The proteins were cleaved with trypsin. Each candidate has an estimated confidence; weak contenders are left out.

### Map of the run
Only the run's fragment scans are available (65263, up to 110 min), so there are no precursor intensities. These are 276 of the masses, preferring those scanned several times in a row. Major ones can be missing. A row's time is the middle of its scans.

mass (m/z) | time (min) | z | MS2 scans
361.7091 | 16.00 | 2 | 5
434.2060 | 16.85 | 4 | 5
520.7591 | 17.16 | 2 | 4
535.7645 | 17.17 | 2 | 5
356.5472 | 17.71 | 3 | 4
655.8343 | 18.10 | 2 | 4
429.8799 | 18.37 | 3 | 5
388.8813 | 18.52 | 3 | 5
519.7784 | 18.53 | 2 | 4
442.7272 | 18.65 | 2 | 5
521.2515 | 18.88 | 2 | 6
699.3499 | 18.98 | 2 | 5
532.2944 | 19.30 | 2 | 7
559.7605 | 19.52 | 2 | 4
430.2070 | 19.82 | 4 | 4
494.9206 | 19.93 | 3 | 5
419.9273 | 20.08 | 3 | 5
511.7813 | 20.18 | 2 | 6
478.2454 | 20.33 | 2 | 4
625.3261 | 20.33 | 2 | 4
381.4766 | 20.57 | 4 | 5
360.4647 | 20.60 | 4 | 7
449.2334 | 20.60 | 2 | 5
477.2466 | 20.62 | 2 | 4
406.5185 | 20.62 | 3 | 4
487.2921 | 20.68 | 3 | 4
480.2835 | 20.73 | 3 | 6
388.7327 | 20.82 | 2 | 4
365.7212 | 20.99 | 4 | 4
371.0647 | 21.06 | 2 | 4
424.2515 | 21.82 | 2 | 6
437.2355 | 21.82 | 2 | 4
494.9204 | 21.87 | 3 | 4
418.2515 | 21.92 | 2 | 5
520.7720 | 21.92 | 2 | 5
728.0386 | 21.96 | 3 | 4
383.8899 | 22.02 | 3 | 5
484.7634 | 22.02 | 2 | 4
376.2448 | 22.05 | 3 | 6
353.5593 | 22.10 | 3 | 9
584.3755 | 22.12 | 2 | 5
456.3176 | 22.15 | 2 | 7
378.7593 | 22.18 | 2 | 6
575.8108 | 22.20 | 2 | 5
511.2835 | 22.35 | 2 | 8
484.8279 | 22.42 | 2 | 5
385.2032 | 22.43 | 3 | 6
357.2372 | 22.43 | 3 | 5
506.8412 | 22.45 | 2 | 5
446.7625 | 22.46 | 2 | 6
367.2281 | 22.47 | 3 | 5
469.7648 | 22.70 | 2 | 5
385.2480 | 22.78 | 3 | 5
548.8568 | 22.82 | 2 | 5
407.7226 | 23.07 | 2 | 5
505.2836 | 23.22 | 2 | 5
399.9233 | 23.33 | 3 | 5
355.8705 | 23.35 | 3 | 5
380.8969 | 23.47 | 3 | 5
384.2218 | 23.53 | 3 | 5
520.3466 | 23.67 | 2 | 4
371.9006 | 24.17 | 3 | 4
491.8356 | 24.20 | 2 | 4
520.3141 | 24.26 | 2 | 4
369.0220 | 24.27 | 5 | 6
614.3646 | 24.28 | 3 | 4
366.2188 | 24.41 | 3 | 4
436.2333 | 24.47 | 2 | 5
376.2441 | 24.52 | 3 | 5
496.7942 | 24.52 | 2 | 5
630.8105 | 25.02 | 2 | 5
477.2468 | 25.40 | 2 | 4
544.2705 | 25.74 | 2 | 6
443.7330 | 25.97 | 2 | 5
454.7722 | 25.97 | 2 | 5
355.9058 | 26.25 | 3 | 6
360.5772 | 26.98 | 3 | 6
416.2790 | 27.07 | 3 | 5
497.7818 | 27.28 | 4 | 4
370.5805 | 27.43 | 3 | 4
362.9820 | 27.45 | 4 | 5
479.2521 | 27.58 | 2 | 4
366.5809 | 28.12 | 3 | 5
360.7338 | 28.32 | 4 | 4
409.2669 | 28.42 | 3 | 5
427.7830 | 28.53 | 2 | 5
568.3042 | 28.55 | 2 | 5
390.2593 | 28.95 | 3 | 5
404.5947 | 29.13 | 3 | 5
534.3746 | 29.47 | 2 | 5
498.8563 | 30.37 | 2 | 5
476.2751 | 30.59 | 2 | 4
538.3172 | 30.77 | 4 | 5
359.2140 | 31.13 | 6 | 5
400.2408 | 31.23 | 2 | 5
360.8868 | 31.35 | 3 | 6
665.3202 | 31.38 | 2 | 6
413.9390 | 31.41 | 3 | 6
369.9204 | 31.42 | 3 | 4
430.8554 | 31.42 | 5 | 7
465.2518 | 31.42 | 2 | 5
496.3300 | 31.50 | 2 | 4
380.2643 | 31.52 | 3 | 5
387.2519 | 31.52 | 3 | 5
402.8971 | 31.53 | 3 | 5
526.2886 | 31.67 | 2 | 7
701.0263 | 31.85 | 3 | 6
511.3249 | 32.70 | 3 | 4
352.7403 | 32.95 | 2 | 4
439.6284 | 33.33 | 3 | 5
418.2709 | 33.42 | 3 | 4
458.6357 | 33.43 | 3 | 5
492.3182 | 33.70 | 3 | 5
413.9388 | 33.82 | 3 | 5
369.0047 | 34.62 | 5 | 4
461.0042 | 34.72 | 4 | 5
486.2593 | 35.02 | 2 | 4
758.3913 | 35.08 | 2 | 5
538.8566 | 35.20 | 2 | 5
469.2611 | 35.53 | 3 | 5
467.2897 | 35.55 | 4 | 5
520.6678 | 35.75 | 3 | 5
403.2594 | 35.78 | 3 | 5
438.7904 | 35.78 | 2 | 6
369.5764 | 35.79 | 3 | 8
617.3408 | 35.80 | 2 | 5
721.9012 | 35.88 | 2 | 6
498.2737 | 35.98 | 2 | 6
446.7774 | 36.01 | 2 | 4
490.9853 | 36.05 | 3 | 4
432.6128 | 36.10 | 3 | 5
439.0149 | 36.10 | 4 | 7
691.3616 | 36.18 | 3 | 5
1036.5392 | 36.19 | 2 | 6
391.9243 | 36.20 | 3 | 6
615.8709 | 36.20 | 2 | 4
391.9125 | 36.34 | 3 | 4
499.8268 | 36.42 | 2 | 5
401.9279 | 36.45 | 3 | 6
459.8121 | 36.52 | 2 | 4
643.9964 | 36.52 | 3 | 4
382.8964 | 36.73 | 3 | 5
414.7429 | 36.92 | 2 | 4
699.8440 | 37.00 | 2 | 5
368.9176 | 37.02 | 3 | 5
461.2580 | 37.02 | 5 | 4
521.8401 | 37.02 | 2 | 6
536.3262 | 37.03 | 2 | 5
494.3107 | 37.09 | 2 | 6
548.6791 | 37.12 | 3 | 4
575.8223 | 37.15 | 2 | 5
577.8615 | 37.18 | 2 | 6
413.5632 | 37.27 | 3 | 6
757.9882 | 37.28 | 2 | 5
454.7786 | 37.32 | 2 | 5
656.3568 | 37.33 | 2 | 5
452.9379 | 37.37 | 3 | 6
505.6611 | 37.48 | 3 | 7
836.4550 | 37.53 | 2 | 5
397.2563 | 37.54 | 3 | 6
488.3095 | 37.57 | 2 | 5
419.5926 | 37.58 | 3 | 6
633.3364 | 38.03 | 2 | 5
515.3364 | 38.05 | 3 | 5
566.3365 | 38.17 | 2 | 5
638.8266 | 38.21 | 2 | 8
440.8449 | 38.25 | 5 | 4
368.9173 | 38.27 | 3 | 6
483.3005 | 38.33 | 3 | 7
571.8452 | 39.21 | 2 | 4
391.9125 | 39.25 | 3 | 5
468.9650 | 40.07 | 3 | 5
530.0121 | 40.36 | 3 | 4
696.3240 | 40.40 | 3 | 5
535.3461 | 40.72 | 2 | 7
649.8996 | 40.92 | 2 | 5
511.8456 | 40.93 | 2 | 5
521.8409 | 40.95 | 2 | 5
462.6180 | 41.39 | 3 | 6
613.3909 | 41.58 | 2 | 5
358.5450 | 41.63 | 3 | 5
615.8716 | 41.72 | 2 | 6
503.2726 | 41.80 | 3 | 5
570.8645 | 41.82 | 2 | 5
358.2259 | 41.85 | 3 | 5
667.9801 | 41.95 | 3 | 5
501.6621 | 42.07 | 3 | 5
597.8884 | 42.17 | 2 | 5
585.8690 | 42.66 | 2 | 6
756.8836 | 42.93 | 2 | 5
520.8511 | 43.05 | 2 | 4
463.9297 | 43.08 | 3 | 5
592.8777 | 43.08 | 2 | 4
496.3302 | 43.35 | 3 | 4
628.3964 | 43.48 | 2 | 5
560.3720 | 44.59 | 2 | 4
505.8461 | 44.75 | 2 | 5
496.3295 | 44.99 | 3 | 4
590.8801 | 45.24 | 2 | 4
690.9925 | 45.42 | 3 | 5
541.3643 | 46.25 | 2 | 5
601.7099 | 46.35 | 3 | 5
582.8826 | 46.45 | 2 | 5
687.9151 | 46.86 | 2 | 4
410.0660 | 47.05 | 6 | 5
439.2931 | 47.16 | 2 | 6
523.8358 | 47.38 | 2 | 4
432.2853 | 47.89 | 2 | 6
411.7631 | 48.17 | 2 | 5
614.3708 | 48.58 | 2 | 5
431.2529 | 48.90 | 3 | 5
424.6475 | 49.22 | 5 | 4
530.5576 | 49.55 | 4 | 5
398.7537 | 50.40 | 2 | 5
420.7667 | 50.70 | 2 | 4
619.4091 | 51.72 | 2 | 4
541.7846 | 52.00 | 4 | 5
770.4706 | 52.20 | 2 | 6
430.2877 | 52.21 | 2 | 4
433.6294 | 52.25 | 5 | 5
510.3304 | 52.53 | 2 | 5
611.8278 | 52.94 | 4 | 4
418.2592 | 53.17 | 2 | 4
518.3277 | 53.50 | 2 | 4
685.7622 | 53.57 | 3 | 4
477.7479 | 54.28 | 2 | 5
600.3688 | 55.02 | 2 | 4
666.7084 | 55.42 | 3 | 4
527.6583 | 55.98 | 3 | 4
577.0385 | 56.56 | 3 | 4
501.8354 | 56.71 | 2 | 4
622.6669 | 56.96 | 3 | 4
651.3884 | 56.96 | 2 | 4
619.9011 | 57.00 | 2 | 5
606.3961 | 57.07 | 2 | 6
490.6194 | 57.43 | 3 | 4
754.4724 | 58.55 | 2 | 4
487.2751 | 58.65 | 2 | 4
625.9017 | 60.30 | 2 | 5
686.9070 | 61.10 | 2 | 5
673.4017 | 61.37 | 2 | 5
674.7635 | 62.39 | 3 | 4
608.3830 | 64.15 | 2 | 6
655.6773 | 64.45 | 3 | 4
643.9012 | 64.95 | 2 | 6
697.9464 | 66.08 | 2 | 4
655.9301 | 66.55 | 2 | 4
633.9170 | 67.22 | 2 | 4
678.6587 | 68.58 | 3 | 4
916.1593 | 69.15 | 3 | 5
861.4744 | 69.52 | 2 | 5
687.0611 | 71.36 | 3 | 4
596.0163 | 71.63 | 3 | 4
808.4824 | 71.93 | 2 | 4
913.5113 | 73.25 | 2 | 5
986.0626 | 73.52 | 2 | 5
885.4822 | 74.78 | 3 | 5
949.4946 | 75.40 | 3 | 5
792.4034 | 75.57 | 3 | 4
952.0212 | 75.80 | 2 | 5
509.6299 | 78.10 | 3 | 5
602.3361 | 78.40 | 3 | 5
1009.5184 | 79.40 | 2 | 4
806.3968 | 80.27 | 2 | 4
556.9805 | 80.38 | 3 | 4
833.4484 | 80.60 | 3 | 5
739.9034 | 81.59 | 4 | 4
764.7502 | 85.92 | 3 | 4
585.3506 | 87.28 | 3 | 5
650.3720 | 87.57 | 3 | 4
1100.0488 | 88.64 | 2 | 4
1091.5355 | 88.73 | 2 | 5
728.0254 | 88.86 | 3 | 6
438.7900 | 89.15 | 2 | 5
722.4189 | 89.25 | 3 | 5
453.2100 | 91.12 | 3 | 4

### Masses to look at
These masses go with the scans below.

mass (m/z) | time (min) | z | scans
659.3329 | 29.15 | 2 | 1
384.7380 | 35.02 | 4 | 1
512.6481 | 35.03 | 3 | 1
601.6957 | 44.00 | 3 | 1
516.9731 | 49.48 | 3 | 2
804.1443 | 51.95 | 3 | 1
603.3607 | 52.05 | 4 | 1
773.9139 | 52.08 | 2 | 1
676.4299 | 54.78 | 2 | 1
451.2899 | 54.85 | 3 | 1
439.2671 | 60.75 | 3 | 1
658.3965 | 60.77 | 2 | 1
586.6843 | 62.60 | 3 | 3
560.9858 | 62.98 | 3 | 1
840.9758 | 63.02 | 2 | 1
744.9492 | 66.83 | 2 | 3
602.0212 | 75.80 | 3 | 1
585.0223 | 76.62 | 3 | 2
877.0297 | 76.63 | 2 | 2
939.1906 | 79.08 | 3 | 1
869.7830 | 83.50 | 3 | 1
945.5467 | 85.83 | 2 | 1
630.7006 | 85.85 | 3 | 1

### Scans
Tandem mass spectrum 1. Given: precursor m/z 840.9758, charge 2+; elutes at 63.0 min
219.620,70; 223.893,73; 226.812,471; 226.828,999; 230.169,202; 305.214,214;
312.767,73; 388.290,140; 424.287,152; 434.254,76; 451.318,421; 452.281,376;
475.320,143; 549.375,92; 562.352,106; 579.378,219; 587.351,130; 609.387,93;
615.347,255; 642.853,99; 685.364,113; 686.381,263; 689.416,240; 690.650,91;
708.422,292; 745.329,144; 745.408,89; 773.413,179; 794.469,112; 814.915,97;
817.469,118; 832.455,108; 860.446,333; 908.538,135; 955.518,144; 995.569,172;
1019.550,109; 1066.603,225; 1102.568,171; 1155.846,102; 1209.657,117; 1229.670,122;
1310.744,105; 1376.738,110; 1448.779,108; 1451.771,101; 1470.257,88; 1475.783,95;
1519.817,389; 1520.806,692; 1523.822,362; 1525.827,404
Peak annotations: y1+ 451.318; y2+ 579.378; y3+ 708.422; y5+ 908.538; y6+ 995.569; y7+ 1066.603; y8+ 1229.670; b1+ 452.281; b2+ 615.347; b3+ 686.381; b4+ 773.413; b5+ 860.446; b7+ 1102.568; y2-NH3+ 562.352; b6-H2O+ 955.518; a1+ 424.287; a2+ 587.351; prec-NH3++ 832.455; whole tag 305.214
Peptide: (+304.21)-FYASSIEQK(+304.21)
Estimated confidence: 99%

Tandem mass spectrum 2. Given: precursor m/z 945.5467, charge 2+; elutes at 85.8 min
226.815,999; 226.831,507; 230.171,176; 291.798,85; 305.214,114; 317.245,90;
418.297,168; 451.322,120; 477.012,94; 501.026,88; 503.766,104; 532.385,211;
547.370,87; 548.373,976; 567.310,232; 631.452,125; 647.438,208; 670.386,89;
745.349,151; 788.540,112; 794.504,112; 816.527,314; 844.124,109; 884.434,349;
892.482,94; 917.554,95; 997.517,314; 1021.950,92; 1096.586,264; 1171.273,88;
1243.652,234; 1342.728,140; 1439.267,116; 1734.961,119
Peak annotations: y1+ 451.322; y2+ 548.373; y3+ 647.438; y4+ 794.504; b2+ 567.310; b5+ 884.434; b6+ 997.517; b7+ 1096.586; b8+ 1243.652; b9+ 1342.728; whole tag 305.214
Peptide: (+304.21)-FDTTDLVFVPK(+304.21)
Estimated confidence: 99%

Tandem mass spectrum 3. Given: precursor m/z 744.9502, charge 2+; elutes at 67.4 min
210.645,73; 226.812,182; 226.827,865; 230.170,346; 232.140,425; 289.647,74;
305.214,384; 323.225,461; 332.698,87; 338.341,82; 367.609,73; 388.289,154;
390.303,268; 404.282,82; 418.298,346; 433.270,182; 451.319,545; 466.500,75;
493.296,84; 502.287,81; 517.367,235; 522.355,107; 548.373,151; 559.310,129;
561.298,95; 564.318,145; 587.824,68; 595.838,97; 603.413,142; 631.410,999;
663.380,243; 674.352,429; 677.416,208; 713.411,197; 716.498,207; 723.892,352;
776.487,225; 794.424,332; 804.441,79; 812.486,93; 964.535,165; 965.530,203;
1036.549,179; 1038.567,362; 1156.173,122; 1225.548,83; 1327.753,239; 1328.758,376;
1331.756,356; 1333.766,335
Peak annotations: y1+ 451.319; y3+ 713.411; y4+ 812.486; b2+ 493.296; b4+ 677.416; b5+ 776.487; b7+ 1038.567; whole tag 305.214
Peptide: (+304.21)-STALVFDK(+304.21)
Estimated confidence: 90%

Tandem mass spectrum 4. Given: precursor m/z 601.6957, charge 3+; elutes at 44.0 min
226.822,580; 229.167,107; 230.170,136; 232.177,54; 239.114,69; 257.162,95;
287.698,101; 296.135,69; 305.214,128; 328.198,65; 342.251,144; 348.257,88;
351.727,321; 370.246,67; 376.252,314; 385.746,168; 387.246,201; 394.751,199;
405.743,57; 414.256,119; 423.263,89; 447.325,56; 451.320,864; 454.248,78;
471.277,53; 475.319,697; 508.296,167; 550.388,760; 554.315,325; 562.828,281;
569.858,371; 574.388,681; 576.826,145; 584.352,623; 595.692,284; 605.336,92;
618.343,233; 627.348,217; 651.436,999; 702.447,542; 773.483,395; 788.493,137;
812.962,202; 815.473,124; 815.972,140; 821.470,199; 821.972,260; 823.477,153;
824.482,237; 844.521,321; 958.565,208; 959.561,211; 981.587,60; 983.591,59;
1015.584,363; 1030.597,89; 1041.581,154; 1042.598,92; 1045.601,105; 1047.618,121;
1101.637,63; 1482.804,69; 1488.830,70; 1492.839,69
Peak annotations: y1+ 451.320; y2+ 550.388; y3+ 651.436; y4+ 788.493; y4++ 394.751; y5++ 423.263; y6+ 959.561; y7+ 1030.597; y8+ 1101.637; b1+ 376.252; b2+ 475.319; b3+ 574.388; b4+ 702.447; b5+ 773.483; b6+ 844.521; b7+ 958.565; b8+ 1015.584; b9++ 576.826; b10++ 627.348; y4-H2O++ 385.746; y5-H2O++ 414.256; y6-H2O++ 471.277; b10-H2O++ 618.343; a1+ 348.257; a2+ 447.325; prec-H2O+++ 595.692; int(HT) 239.114; int(GHT) 296.135; whole tag 305.214
Peptide: (+304.21)-AVVQAANGHTVK(+304.21)
Estimated confidence: 99%

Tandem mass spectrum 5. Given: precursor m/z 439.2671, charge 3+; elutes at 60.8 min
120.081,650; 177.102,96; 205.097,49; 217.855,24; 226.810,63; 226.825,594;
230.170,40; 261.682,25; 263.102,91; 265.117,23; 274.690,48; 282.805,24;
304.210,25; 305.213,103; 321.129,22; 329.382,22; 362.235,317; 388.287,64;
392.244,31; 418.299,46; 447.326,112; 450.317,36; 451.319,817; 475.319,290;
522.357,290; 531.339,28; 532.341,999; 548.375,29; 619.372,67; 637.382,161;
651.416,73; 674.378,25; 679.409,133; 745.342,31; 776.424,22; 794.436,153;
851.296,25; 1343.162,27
Peak annotations: y1+ 451.319; y2+ 522.357; y2++ 261.682; y3+ 637.382; b1+ 362.235; b2+ 475.319; b3+ 532.341; b4+ 679.409; b5+ 794.436; y3-H2O+ 619.372; b5-H2O+ 776.424; a2+ 447.326; a4+ 651.416; int(GF-CO) 177.102; int(GF) 205.097; int(FD) 263.102; immonium F 120.081; whole tag 305.213
Peptide: (+304.21)-GLGFDAK(+304.21)
Estimated confidence: 98%

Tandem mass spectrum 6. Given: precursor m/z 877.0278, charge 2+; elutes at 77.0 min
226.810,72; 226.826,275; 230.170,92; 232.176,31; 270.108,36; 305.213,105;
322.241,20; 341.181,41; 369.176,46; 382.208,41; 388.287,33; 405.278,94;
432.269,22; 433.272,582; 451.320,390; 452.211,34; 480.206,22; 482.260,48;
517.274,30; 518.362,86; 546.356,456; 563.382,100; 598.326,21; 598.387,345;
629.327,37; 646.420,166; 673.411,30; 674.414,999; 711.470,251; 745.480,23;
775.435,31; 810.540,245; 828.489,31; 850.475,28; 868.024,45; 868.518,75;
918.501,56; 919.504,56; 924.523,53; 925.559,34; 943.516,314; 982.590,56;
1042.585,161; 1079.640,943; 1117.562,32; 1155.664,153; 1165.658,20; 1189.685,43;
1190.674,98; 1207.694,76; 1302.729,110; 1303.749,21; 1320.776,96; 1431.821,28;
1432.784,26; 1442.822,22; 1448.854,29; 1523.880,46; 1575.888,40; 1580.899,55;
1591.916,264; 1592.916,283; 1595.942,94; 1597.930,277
Peak annotations: y1+ 451.320; y2+ 598.387; y3+ 711.470; y4+ 810.540; y5+ 925.559; y6+ 982.590; y7+ 1079.640; y8+ 1207.694; y9+ 1320.776; b1+ 433.272; b2+ 546.356; b3+ 674.414; b5+ 828.489; b6+ 943.516; b7+ 1042.585; b8+ 1155.664; b9+ 1302.729; y8-H2O+ 1189.685; y8-NH3+ 1190.674; y9-NH3+ 1303.749; a1+ 405.278; a2+ 518.362; a3+ 646.420; prec-H2O++ 868.024; prec-NH3++ 868.518; int(PGD) 270.108; int(PGDV) 369.176; int(PGDVL) 482.260; int(PGDVLF) 629.327; whole tag 305.213
Peptide: (+304.21)-QLQPGDVLFK(+304.21)
Estimated confidence: 99%

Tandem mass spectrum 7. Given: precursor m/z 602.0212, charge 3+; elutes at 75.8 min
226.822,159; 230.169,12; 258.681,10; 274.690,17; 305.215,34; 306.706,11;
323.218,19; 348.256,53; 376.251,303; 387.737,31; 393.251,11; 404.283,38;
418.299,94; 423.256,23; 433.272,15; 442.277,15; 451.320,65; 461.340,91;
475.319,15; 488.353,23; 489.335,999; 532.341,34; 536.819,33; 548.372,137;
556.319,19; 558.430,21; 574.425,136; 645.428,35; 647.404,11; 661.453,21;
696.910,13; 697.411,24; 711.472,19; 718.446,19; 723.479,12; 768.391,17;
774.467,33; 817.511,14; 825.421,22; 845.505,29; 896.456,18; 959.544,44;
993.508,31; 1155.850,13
Relative to scan 4, this peptide measures about 0.98 Da heavier. The peaks in common include that scan's b1+, b2+ and y1+. Moved by the same mass: that scan's b5+ to 774.467, b6+ to 845.505, b7+ to 959.544.
Peak annotations: y1+ 451.320; b1+ 376.251; b2+ 475.319; b5+ 774.467; b6+ 845.505; b7+ 959.544; a1+ 348.256; a6+ 817.511; whole tag 305.215
Peptide: (+304.21)-AVVQ(+0.98)AANGHTVK(+304.21)
Estimated confidence: 75%
Alternative assignments: (+304.21)-AVVQAAN(+0.98)GHTVK(+304.21) (20%)

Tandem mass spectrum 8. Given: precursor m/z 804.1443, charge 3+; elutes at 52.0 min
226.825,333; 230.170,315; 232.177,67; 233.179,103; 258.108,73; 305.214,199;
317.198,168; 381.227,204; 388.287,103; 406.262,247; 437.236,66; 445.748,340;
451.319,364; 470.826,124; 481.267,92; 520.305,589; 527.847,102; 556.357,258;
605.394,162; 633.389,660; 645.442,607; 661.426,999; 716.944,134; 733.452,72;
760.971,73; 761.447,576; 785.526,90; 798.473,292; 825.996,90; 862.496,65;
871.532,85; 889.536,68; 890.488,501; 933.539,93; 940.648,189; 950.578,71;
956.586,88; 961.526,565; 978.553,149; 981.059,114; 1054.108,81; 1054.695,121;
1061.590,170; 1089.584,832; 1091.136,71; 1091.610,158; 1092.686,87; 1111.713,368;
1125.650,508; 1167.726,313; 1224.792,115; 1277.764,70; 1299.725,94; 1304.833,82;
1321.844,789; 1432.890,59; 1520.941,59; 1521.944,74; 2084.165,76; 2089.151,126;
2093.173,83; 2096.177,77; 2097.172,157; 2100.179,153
Peak annotations: y1+ 451.319; y3+ 940.648; y3++ 470.826; y4+ 1054.695; y4++ 527.847; y5+ 1111.713; y5++ 556.357; y6+ 1224.792; y7+ 1321.844; y7++ 661.426; y9+ 1520.941; y9++ 760.971; b1+ 406.262; b2+ 520.305; b3+ 633.389; b4+ 761.447; b5+ 890.488; b6+ 961.526; b7+ 1089.584; b9+ 1299.725; y8-NH3++ 716.944; a3+ 605.394; a4+ 733.452; a5+ 862.496; a7+ 1061.590; prec-NH3+++ 798.473; int(QE) 258.108; int(PLGNGK(+304.21)) 871.532; whole tag 305.214; y9+ iso1 1521.944
Peptide: (+304.21)-TNLQEAQPLGNGK(+304.21)K(+304.21)
Estimated confidence: 99%

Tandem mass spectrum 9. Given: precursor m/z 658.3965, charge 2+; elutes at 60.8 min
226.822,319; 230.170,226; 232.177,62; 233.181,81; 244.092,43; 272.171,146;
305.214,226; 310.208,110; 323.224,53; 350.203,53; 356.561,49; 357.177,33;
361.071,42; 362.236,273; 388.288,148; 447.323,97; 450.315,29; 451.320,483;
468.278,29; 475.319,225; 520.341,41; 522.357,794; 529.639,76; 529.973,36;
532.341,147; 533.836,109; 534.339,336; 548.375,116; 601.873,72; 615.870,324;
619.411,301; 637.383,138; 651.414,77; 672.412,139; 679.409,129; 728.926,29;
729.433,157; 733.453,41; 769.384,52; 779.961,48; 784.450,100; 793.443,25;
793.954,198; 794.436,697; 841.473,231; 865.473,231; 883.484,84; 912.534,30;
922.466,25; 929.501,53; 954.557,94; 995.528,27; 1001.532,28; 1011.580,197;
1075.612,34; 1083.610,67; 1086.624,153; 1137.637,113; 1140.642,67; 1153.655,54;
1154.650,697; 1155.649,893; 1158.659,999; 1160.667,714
The same neutral mass as scan 5, in a different charge state and at about the same time. The peaks in common include scan 5's b1+, b2+, b3+, b4+, b5+, y1+, y2+ and y3+.
Peak annotations: y1+ 451.320; y2+ 522.357; y3+ 637.383; y4+ 784.450; y5+ 841.473; y6+ 954.557; b1+ 362.236; b2+ 475.319; b3+ 532.341; b4+ 679.409; b5+ 794.436; b6+ 865.473; a2+ 447.323; a4+ 651.414; whole tag 305.214
Peptide: (+304.21)-GLGFDAK(+304.21)
Estimated confidence: 99%

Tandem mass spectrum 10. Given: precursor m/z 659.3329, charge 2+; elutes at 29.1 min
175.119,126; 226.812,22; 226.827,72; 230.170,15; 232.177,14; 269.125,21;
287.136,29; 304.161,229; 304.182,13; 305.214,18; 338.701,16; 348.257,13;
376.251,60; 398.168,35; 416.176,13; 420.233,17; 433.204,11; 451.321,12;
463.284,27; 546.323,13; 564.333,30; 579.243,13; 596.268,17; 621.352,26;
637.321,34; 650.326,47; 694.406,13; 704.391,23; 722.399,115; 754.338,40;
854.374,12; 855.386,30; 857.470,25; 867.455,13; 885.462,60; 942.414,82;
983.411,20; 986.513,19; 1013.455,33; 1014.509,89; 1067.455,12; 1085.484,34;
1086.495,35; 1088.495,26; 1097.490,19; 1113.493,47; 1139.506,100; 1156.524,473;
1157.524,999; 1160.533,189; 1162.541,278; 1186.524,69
Peak annotations: y1+ 175.119; y2+ 304.161; y3+ 433.204; y4+ 596.268; y6+ 754.338; y7+ 855.386; y8+ 942.414; b1+ 376.251; b2+ 463.284; b3+ 564.333; b4+ 621.352; b5+ 722.399; b6+ 885.462; b7+ 1014.509; y2-NH3+ 287.136; y3-NH3+ 416.176; y4-NH3+ 579.243; b3-H2O+ 546.323; b5-H2O+ 704.391; b6-H2O+ 867.455; a1+ 348.257; a5+ 694.406; a6+ 857.470; a7+ 986.513; prec-H2O++ 650.326; whole tag 305.214
Peptide: (+304.21)-ASTGTYEER
Estimated confidence: 99%

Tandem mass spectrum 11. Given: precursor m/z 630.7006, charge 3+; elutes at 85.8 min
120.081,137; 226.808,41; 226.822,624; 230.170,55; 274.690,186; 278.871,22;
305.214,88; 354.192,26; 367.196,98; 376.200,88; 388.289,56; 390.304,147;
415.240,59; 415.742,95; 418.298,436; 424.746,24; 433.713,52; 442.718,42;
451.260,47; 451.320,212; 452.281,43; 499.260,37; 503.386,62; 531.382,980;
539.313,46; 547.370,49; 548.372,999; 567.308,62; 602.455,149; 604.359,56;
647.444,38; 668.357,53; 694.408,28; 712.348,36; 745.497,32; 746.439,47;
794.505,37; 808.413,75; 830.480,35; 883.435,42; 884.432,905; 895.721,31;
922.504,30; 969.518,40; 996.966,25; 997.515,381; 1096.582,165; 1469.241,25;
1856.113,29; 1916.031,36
Same neutral mass as scan 2, at another charge and at about the same time. Recurring here: scan 2's b2+, b5+, b6+, b7+, y1+, y2+, y3+ and y4+.
Peak annotations: y1+ 451.320; y2+ 548.372; y2++ 274.690; y3+ 647.444; y4+ 794.505; b1+ 452.281; b2+ 567.308; b3+ 668.357; b5+ 884.432; b6+ 997.515; b7+ 1096.582; a2+ 539.313; a6+ 969.518; immonium F 120.081; whole tag 305.214
Peptide: (+304.21)-FDTTDLVFVPK(+304.21)
Estimated confidence: 99%

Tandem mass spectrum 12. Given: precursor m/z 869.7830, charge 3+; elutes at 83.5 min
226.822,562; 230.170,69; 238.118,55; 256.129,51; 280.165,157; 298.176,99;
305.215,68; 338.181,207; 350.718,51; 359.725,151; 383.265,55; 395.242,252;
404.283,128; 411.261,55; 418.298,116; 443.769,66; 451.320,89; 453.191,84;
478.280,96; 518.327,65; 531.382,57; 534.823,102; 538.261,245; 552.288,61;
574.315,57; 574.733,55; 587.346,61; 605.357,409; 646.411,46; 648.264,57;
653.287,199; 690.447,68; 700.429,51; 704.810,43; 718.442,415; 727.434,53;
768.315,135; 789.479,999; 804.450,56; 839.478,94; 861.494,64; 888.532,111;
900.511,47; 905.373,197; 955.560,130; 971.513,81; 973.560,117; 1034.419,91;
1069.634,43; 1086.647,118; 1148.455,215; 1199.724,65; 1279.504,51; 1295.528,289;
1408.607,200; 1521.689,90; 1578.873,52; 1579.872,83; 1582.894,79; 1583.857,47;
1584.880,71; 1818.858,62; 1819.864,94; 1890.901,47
Peak annotations: y2+ 338.181; y4+ 538.261; y5+ 653.287; y6+ 768.315; y7+ 905.373; y7++ 453.191; y8+ 1034.419; y9+ 1148.455; y9++ 574.733; y10+ 1295.528; y10++ 648.264; y11+ 1408.607; y11++ 704.810; y12+ 1521.689; y15+ 1818.858; b1+ 404.283; b2+ 518.327; b3+ 605.357; b4+ 718.442; b5+ 789.479; b7+ 973.560; b8+ 1086.647; b9+ 1199.724; b3-H2O+ 587.346; b4-H2O+ 700.429; b7-H2O+ 955.560; a4+ 690.447; int(APS-H2O) 238.118; int(APS) 256.129; int(PSL-H2O) 280.165; int(PSL) 298.176; int(PSLI) 411.261; whole tag 305.215; y15+ iso1 1819.864
Peptide: (+304.21)-VNSIAPSLILFNEHDDAEYR
Estimated confidence: 99%

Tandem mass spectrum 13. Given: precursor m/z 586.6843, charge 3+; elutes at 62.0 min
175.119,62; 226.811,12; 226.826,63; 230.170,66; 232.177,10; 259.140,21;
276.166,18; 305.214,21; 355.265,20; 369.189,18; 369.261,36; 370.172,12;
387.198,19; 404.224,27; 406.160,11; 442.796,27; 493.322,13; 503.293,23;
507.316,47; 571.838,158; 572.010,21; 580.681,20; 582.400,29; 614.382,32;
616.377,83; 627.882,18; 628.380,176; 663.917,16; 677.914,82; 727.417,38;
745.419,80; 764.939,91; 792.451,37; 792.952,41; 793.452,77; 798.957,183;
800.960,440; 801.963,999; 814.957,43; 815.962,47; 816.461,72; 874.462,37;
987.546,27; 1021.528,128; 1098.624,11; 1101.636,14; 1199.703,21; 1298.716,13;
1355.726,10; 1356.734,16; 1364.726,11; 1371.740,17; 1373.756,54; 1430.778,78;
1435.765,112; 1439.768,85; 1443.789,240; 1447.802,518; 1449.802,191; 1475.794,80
Peak annotations: y1+ 175.119; y2+ 276.166; y3+ 404.224; y4+ 503.293; y5+ 616.377; y6+ 745.419; y7+ 874.462; y8+ 1021.528; b1++ 369.261; b2++ 442.796; b3++ 507.316; b4++ 571.838; b5++ 628.380; b6++ 677.914; y2-NH3+ 259.140; y3-NH3+ 387.198; prec-H2O+++ 580.681; int(FEE) 406.160; whole tag 305.214
Peptide: (+304.21)-K(+304.21)FEELVQTR
Estimated confidence: 99%

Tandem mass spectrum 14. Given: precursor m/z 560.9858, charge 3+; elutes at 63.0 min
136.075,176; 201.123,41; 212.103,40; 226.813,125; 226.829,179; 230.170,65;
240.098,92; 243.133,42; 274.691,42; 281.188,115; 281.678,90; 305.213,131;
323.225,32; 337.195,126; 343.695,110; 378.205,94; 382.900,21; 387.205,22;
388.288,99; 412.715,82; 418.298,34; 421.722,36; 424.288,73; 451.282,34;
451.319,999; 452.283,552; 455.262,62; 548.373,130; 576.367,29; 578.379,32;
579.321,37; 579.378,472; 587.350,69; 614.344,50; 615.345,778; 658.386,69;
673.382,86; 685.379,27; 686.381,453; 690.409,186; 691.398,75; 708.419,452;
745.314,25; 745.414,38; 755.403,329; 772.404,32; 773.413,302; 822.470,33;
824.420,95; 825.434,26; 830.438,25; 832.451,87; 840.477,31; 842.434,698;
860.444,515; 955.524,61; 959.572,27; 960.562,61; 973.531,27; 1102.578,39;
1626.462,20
The same neutral mass as scan 1, in a different charge state and at about the same time. Recurring here: scan 1's b2+, b3+, b4+, b5+, b7+, y1+, y2+ and y3+.
Peak annotations: y1+ 451.319; y2+ 579.378; y3+ 708.419; b1+ 452.283; b2+ 615.345; b3+ 686.381; b4+ 773.413; b5+ 860.444; b6+ 973.531; b7+ 1102.578; y2-NH3++ 281.678; y3-H2O+ 690.409; y3-NH3+ 691.398; b4-H2O+ 755.403; b5-H2O+ 842.434; b6-H2O+ 955.524; a1+ 424.288; a2+ 587.350; a3+ 658.386; a4+ 745.414; a5+ 832.451; int(SI) 201.123; int(IE) 243.133; immonium Y 136.075; whole tag 305.213
Peptide: (+304.21)-FYASSIEQK(+304.21)
Estimated confidence: 99%

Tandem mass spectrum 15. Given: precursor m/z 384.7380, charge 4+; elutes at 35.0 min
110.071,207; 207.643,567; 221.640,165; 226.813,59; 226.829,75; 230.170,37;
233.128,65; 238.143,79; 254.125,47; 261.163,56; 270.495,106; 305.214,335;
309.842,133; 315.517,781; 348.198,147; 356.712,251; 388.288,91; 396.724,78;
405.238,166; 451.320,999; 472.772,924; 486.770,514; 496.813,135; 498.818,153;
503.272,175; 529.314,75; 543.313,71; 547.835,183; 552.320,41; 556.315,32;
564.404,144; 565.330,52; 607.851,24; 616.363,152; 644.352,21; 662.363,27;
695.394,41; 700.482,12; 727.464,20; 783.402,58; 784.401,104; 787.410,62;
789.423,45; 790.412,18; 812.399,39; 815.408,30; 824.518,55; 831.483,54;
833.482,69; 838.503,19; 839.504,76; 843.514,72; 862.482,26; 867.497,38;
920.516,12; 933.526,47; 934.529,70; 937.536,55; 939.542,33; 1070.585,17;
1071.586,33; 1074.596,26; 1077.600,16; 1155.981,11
Peak annotations: y1+ 451.320; y2+ 564.404; y3+ 727.464; y4+ 824.518; y6++ 547.835; b1++ 221.640; b2+ 556.315; b3++ 356.712; b3+++ 238.143; b4++ 405.238; b4+++ 270.495; b5++ 486.770; b6++ 543.313; b3-NH3+ 695.394; b3-NH3++ 348.198; b4-NH3++ 396.724; immonium H 110.071; whole tag 305.214
Peptide: (+304.21)-HNRPYLK(+304.21)
Estimated confidence: 99%

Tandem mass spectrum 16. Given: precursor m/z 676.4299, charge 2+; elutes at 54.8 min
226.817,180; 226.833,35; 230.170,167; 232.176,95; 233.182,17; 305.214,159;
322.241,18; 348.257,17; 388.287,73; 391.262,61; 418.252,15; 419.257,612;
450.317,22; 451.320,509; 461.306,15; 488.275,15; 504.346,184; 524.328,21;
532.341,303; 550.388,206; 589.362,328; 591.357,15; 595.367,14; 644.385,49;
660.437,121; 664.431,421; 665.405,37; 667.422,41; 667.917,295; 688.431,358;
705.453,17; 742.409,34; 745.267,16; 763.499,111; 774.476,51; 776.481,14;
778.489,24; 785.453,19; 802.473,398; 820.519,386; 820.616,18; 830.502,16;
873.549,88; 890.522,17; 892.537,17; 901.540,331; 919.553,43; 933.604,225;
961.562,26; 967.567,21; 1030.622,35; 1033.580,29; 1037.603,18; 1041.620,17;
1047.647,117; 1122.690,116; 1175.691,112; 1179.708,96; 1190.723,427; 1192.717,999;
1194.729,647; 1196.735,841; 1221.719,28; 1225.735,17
Peak annotations: y1+ 451.320; y2+ 550.388; y3+ 664.431; y4+ 763.499; y5+ 820.519; y6+ 933.604; b1+ 419.257; b2+ 532.341; b3+ 589.362; b4+ 688.431; b5+ 802.473; b6+ 901.540; b5-NH3+ 785.453; a1+ 391.262; a2+ 504.346; a4+ 660.437; a5+ 774.476; a6+ 873.549; prec-H2O++ 667.422; prec-NH3++ 667.917; whole tag 305.214
Peptide: (+304.21)-NIGVNVK(+304.21)
Estimated confidence: 99%

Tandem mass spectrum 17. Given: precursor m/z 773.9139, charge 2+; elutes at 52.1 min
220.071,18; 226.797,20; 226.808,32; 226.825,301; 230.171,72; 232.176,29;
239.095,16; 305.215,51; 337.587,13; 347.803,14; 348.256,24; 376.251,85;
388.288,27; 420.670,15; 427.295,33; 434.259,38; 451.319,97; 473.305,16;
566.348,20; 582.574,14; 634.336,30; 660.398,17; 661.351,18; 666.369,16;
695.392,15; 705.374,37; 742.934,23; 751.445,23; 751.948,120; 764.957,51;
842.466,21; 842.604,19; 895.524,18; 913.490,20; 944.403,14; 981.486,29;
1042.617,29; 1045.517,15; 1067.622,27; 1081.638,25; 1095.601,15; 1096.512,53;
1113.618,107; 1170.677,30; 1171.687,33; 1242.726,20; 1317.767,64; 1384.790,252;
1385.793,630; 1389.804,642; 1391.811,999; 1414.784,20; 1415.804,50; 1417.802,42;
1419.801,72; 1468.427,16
Peak annotations: y1+ 451.319; y2+ 566.348; y3+ 695.392; y4+ 842.466; y5+ 913.490; b1+ 434.259; b3+ 634.336; b4+ 705.374; b6+ 981.486; b7+ 1096.512; whole tag 305.215
Peptide: (+304.21)-EAEAFEDK(+304.21)
Estimated confidence: 90%

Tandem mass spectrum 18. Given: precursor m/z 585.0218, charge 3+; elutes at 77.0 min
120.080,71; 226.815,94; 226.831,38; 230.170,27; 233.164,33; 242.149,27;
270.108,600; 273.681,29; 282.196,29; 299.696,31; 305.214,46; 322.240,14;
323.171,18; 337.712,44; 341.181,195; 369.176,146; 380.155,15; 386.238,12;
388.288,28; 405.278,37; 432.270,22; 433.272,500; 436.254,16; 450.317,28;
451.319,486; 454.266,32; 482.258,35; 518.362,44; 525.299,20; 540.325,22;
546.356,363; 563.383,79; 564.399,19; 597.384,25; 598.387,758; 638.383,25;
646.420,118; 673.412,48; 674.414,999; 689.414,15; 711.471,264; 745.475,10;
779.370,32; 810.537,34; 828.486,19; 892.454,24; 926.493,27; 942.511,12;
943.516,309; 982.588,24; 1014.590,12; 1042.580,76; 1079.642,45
Same neutral mass as scan 6, in a different charge state and at about the same time. Shared peaks include scan 6's b6+, b7+, y1+, y2+, y3+, y4+, y6+ and y7+.
Peak annotations: y1+ 451.319; y2+ 598.387; y2++ 299.696; y3+ 711.471; y4+ 810.537; y6+ 982.588; y7+ 1079.642; y7++ 540.325; b1+ 433.272; b2+ 546.356; b3+ 674.414; b5+ 828.486; b6+ 943.516; b7+ 1042.580; b6-NH3+ 926.493; a1+ 405.278; a2+ 518.362; a3+ 646.420; a7+ 1014.590; int(LQ) 242.149; int(PGD) 270.108; int(PGDV) 369.176; int(PGDVL) 482.258; immonium F 120.080; whole tag 305.214
Peptide: (+304.21)-QLQPGDVLFK(+304.21)
Estimated confidence: 99%

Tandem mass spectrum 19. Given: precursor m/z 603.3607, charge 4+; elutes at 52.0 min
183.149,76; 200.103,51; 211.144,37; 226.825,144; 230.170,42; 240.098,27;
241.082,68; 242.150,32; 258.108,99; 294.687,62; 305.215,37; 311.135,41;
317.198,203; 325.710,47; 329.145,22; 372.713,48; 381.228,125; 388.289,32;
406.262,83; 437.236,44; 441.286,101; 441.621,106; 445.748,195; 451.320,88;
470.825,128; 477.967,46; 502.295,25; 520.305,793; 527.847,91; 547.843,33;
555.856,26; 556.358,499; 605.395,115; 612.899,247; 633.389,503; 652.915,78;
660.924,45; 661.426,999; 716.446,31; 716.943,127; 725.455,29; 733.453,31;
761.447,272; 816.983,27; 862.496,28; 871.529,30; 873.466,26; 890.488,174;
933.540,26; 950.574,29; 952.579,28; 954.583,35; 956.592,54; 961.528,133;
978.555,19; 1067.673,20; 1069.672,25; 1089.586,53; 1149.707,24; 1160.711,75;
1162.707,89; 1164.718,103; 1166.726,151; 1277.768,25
Same neutral mass as scan 8, at another charge and at about the same time. Recurring here: scan 8's b5+, b6+, b7+, y1+, y3++, y4++, y5++ and y7++.
Peak annotations: y1+ 451.320; y3++ 470.825; y4++ 527.847; y5++ 556.358; y6++ 612.899; y7++ 661.426; y7+++ 441.286; y8++ 725.455; b1+ 406.262; b2+ 520.305; b3+ 633.389; b4+ 761.447; b5+ 890.488; b6+ 961.528; b7+ 1089.586; y5-NH3++ 547.843; y7-NH3++ 652.915; y8-NH3++ 716.943; y10-NH3++ 816.983; b2-H2O+ 502.295; b5-NH3+ 873.466; a3+ 605.395; a4+ 733.453; a5+ 862.496; int(PL-CO) 183.149; int(AQ) 200.103; int(PL) 211.144; int(QE-H2O) 240.098; int(LQ) 242.150; int(QE) 258.108; int(QEA-H2O) 311.135; int(QEA) 329.145; int(PLGNGK(+304.21)) 871.529; whole tag 305.215; y7+++ iso1 441.621
Peptide: (+304.21)-TNLQEAQPLGNGK(+304.21)K(+304.21)
Estimated confidence: 99%

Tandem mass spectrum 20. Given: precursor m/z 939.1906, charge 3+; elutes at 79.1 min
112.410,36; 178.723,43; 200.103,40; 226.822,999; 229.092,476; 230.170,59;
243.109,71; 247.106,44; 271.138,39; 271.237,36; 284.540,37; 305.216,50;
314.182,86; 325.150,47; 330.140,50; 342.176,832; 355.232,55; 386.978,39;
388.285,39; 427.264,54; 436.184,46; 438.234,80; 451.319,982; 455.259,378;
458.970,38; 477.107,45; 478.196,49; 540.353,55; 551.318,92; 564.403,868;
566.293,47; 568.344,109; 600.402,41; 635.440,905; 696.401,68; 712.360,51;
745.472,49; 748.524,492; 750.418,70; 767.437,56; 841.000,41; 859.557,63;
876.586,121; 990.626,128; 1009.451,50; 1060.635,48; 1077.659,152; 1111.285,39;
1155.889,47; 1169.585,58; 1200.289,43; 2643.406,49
Peak annotations: y1+ 451.319; y2+ 564.403; y3+ 635.440; y4+ 748.524; y5+ 876.586; y6+ 990.626; y7+ 1077.659; b2+ 229.092; b3+ 342.176; b4+ 455.259; b5+ 568.344; b6+ 696.401; b7+ 767.437; y5-NH3+ 859.557; y7-NH3+ 1060.635; b3-NH3+ 325.150; b4-NH3+ 438.234; b5-NH3+ 551.318; b7-NH3+ 750.418; a3+ 314.182; a4+ 427.264; a5+ 540.353; int(QA) 200.103; int(NQ) 243.109; int(AQA) 271.138; int(NQS) 330.140; int(LLQ) 355.232; whole tag 305.216
Peptide: NNILLQAGTSTLAQANQSNQLALK(+304.21)
Estimated confidence: 99%

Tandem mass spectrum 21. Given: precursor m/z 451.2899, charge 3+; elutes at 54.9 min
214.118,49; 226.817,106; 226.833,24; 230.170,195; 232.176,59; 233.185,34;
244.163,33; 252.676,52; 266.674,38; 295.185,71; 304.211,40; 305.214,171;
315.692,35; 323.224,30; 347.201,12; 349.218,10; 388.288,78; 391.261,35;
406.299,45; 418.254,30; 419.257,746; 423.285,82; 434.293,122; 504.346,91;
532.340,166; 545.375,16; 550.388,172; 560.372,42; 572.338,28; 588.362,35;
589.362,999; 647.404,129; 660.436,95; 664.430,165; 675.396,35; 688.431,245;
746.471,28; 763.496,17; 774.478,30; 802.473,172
Same neutral mass as scan 16, in a different charge state and at about the same time. The peaks in common include scan 16's b1+, b2+, b3+, b4+, b5+, y2+, y3+ and y4+.
Peak annotations: y2+ 550.388; y3+ 664.430; y4+ 763.496; b1+ 419.257; b2+ 532.340; b3+ 589.362; b4+ 688.431; b5+ 802.473; y1-NH3+ 434.293; y3-NH3+ 647.404; y4-NH3+ 746.471; b3-NH3+ 572.338; a1+ 391.261; a2+ 504.346; a4+ 660.436; a5+ 774.478; int(VN) 214.118; whole tag 305.214
Peptide: (+304.21)-NIGVNVK(+304.21)
Estimated confidence: 99%

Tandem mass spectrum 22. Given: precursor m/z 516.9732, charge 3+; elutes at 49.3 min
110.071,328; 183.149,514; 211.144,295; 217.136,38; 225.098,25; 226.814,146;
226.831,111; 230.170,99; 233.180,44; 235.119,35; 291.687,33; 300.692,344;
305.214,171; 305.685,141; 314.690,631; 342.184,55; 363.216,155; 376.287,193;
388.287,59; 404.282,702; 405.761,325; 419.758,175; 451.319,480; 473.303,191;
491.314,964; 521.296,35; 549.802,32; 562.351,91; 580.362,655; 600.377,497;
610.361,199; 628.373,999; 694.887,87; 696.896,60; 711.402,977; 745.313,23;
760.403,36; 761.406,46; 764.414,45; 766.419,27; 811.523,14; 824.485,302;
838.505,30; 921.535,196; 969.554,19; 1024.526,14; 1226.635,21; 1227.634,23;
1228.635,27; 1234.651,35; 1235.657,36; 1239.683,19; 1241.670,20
Peak annotations: y1+ 451.319; y2+ 580.362; y3+ 711.402; y4+ 824.485; y5+ 921.535; b1+ 404.282; b2+ 491.314; b3+ 628.373; b3++ 314.690; b4++ 363.216; b5+ 838.505; b5++ 419.758; b6+ 969.554; b7++ 549.802; y2-H2O+ 562.351; b2-H2O+ 473.303; b3-H2O+ 610.361; b3-H2O++ 305.685; a1+ 376.287; a3+ 600.377; int(PL-CO) 183.149; int(PL) 211.144; int(SH) 225.098; int(HP) 235.119; int(PLM) 342.184; immonium H 110.071; whole tag 305.214
Peptide: (+304.21)-VSHPLMEK(+304.21)
Estimated confidence: 99%

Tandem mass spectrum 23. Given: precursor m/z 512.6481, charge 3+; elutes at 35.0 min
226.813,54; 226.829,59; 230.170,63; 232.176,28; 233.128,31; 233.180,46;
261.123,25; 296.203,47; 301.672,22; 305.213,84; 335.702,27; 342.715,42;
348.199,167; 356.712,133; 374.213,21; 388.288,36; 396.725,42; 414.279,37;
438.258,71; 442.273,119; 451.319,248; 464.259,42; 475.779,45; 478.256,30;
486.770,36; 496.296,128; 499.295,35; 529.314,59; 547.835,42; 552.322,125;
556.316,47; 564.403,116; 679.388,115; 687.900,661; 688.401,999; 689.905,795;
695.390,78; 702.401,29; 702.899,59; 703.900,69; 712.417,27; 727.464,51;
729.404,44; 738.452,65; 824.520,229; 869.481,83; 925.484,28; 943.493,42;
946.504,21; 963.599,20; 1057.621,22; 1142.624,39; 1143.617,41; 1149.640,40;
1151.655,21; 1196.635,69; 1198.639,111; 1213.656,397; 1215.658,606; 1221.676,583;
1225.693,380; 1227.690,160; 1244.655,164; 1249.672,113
Same neutral mass as scan 15, at another charge and at about the same time. Shared peaks include scan 15's b2+, b3++, b5++, y1+, y2+, y3+, y4+ and y6++.
Peak annotations: y1+ 451.319; y2+ 564.403; y3+ 727.464; y4+ 824.520; y6++ 547.835; b1+ 442.273; b2+ 556.316; b3+ 712.417; b3++ 356.712; b5++ 486.770; y5-NH3+ 963.599; b3-NH3+ 695.390; b3-NH3++ 348.199; b4-NH3++ 396.725; b5-NH3++ 478.256; a1+ 414.279; whole tag 305.213
Peptide: (+304.21)-HNRPYLK(+304.21)
Estimated confidence: 99%

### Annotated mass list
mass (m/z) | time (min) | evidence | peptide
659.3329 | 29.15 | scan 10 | (+304.21)-ASTGTYEER
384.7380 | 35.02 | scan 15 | (+304.21)-HNRPYLK(+304.21)
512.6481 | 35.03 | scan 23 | (+304.21)-HNRPYLK(+304.21)
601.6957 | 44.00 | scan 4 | (+304.21)-AVVQAANGHTVK(+304.21)
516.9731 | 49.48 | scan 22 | (+304.21)-VSHPLMEK(+304.21)
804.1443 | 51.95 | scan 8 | (+304.21)-TNLQEAQPLGNGK(+304.21)K(+304.21)
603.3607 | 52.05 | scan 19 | (+304.21)-TNLQEAQPLGNGK(+304.21)K(+304.21)
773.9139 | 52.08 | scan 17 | (+304.21)-EAEAFEDK(+304.21)
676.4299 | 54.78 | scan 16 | (+304.21)-NIGVNVK(+304.21)
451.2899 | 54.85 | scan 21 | (+304.21)-NIGVNVK(+304.21)
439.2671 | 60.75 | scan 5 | (+304.21)-GLGFDAK(+304.21)
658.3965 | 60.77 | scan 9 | (+304.21)-GLGFDAK(+304.21)
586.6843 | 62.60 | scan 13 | (+304.21)-K(+304.21)FEELVQTR
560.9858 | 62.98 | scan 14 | (+304.21)-FYASSIEQK(+304.21)
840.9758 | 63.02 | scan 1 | (+304.21)-FYASSIEQK(+304.21)
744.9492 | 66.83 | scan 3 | (+304.21)-STALVFDK(+304.21)
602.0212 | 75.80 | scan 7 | (+304.21)-AVVQ(+0.98)AANGHTVK(+304.21) (site uncertain)
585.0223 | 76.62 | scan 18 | (+304.21)-QLQPGDVLFK(+304.21)
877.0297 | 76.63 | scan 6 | (+304.21)-QLQPGDVLFK(+304.21)
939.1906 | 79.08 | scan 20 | NNILLQAGTSTLAQANQSNQLALK(+304.21)
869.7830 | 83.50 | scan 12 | (+304.21)-VNSIAPSLILFNEHDDAEYR
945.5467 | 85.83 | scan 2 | (+304.21)-FDTTDLVFVPK(+304.21)
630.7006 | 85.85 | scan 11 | (+304.21)-FDTTDLVFVPK(+304.21)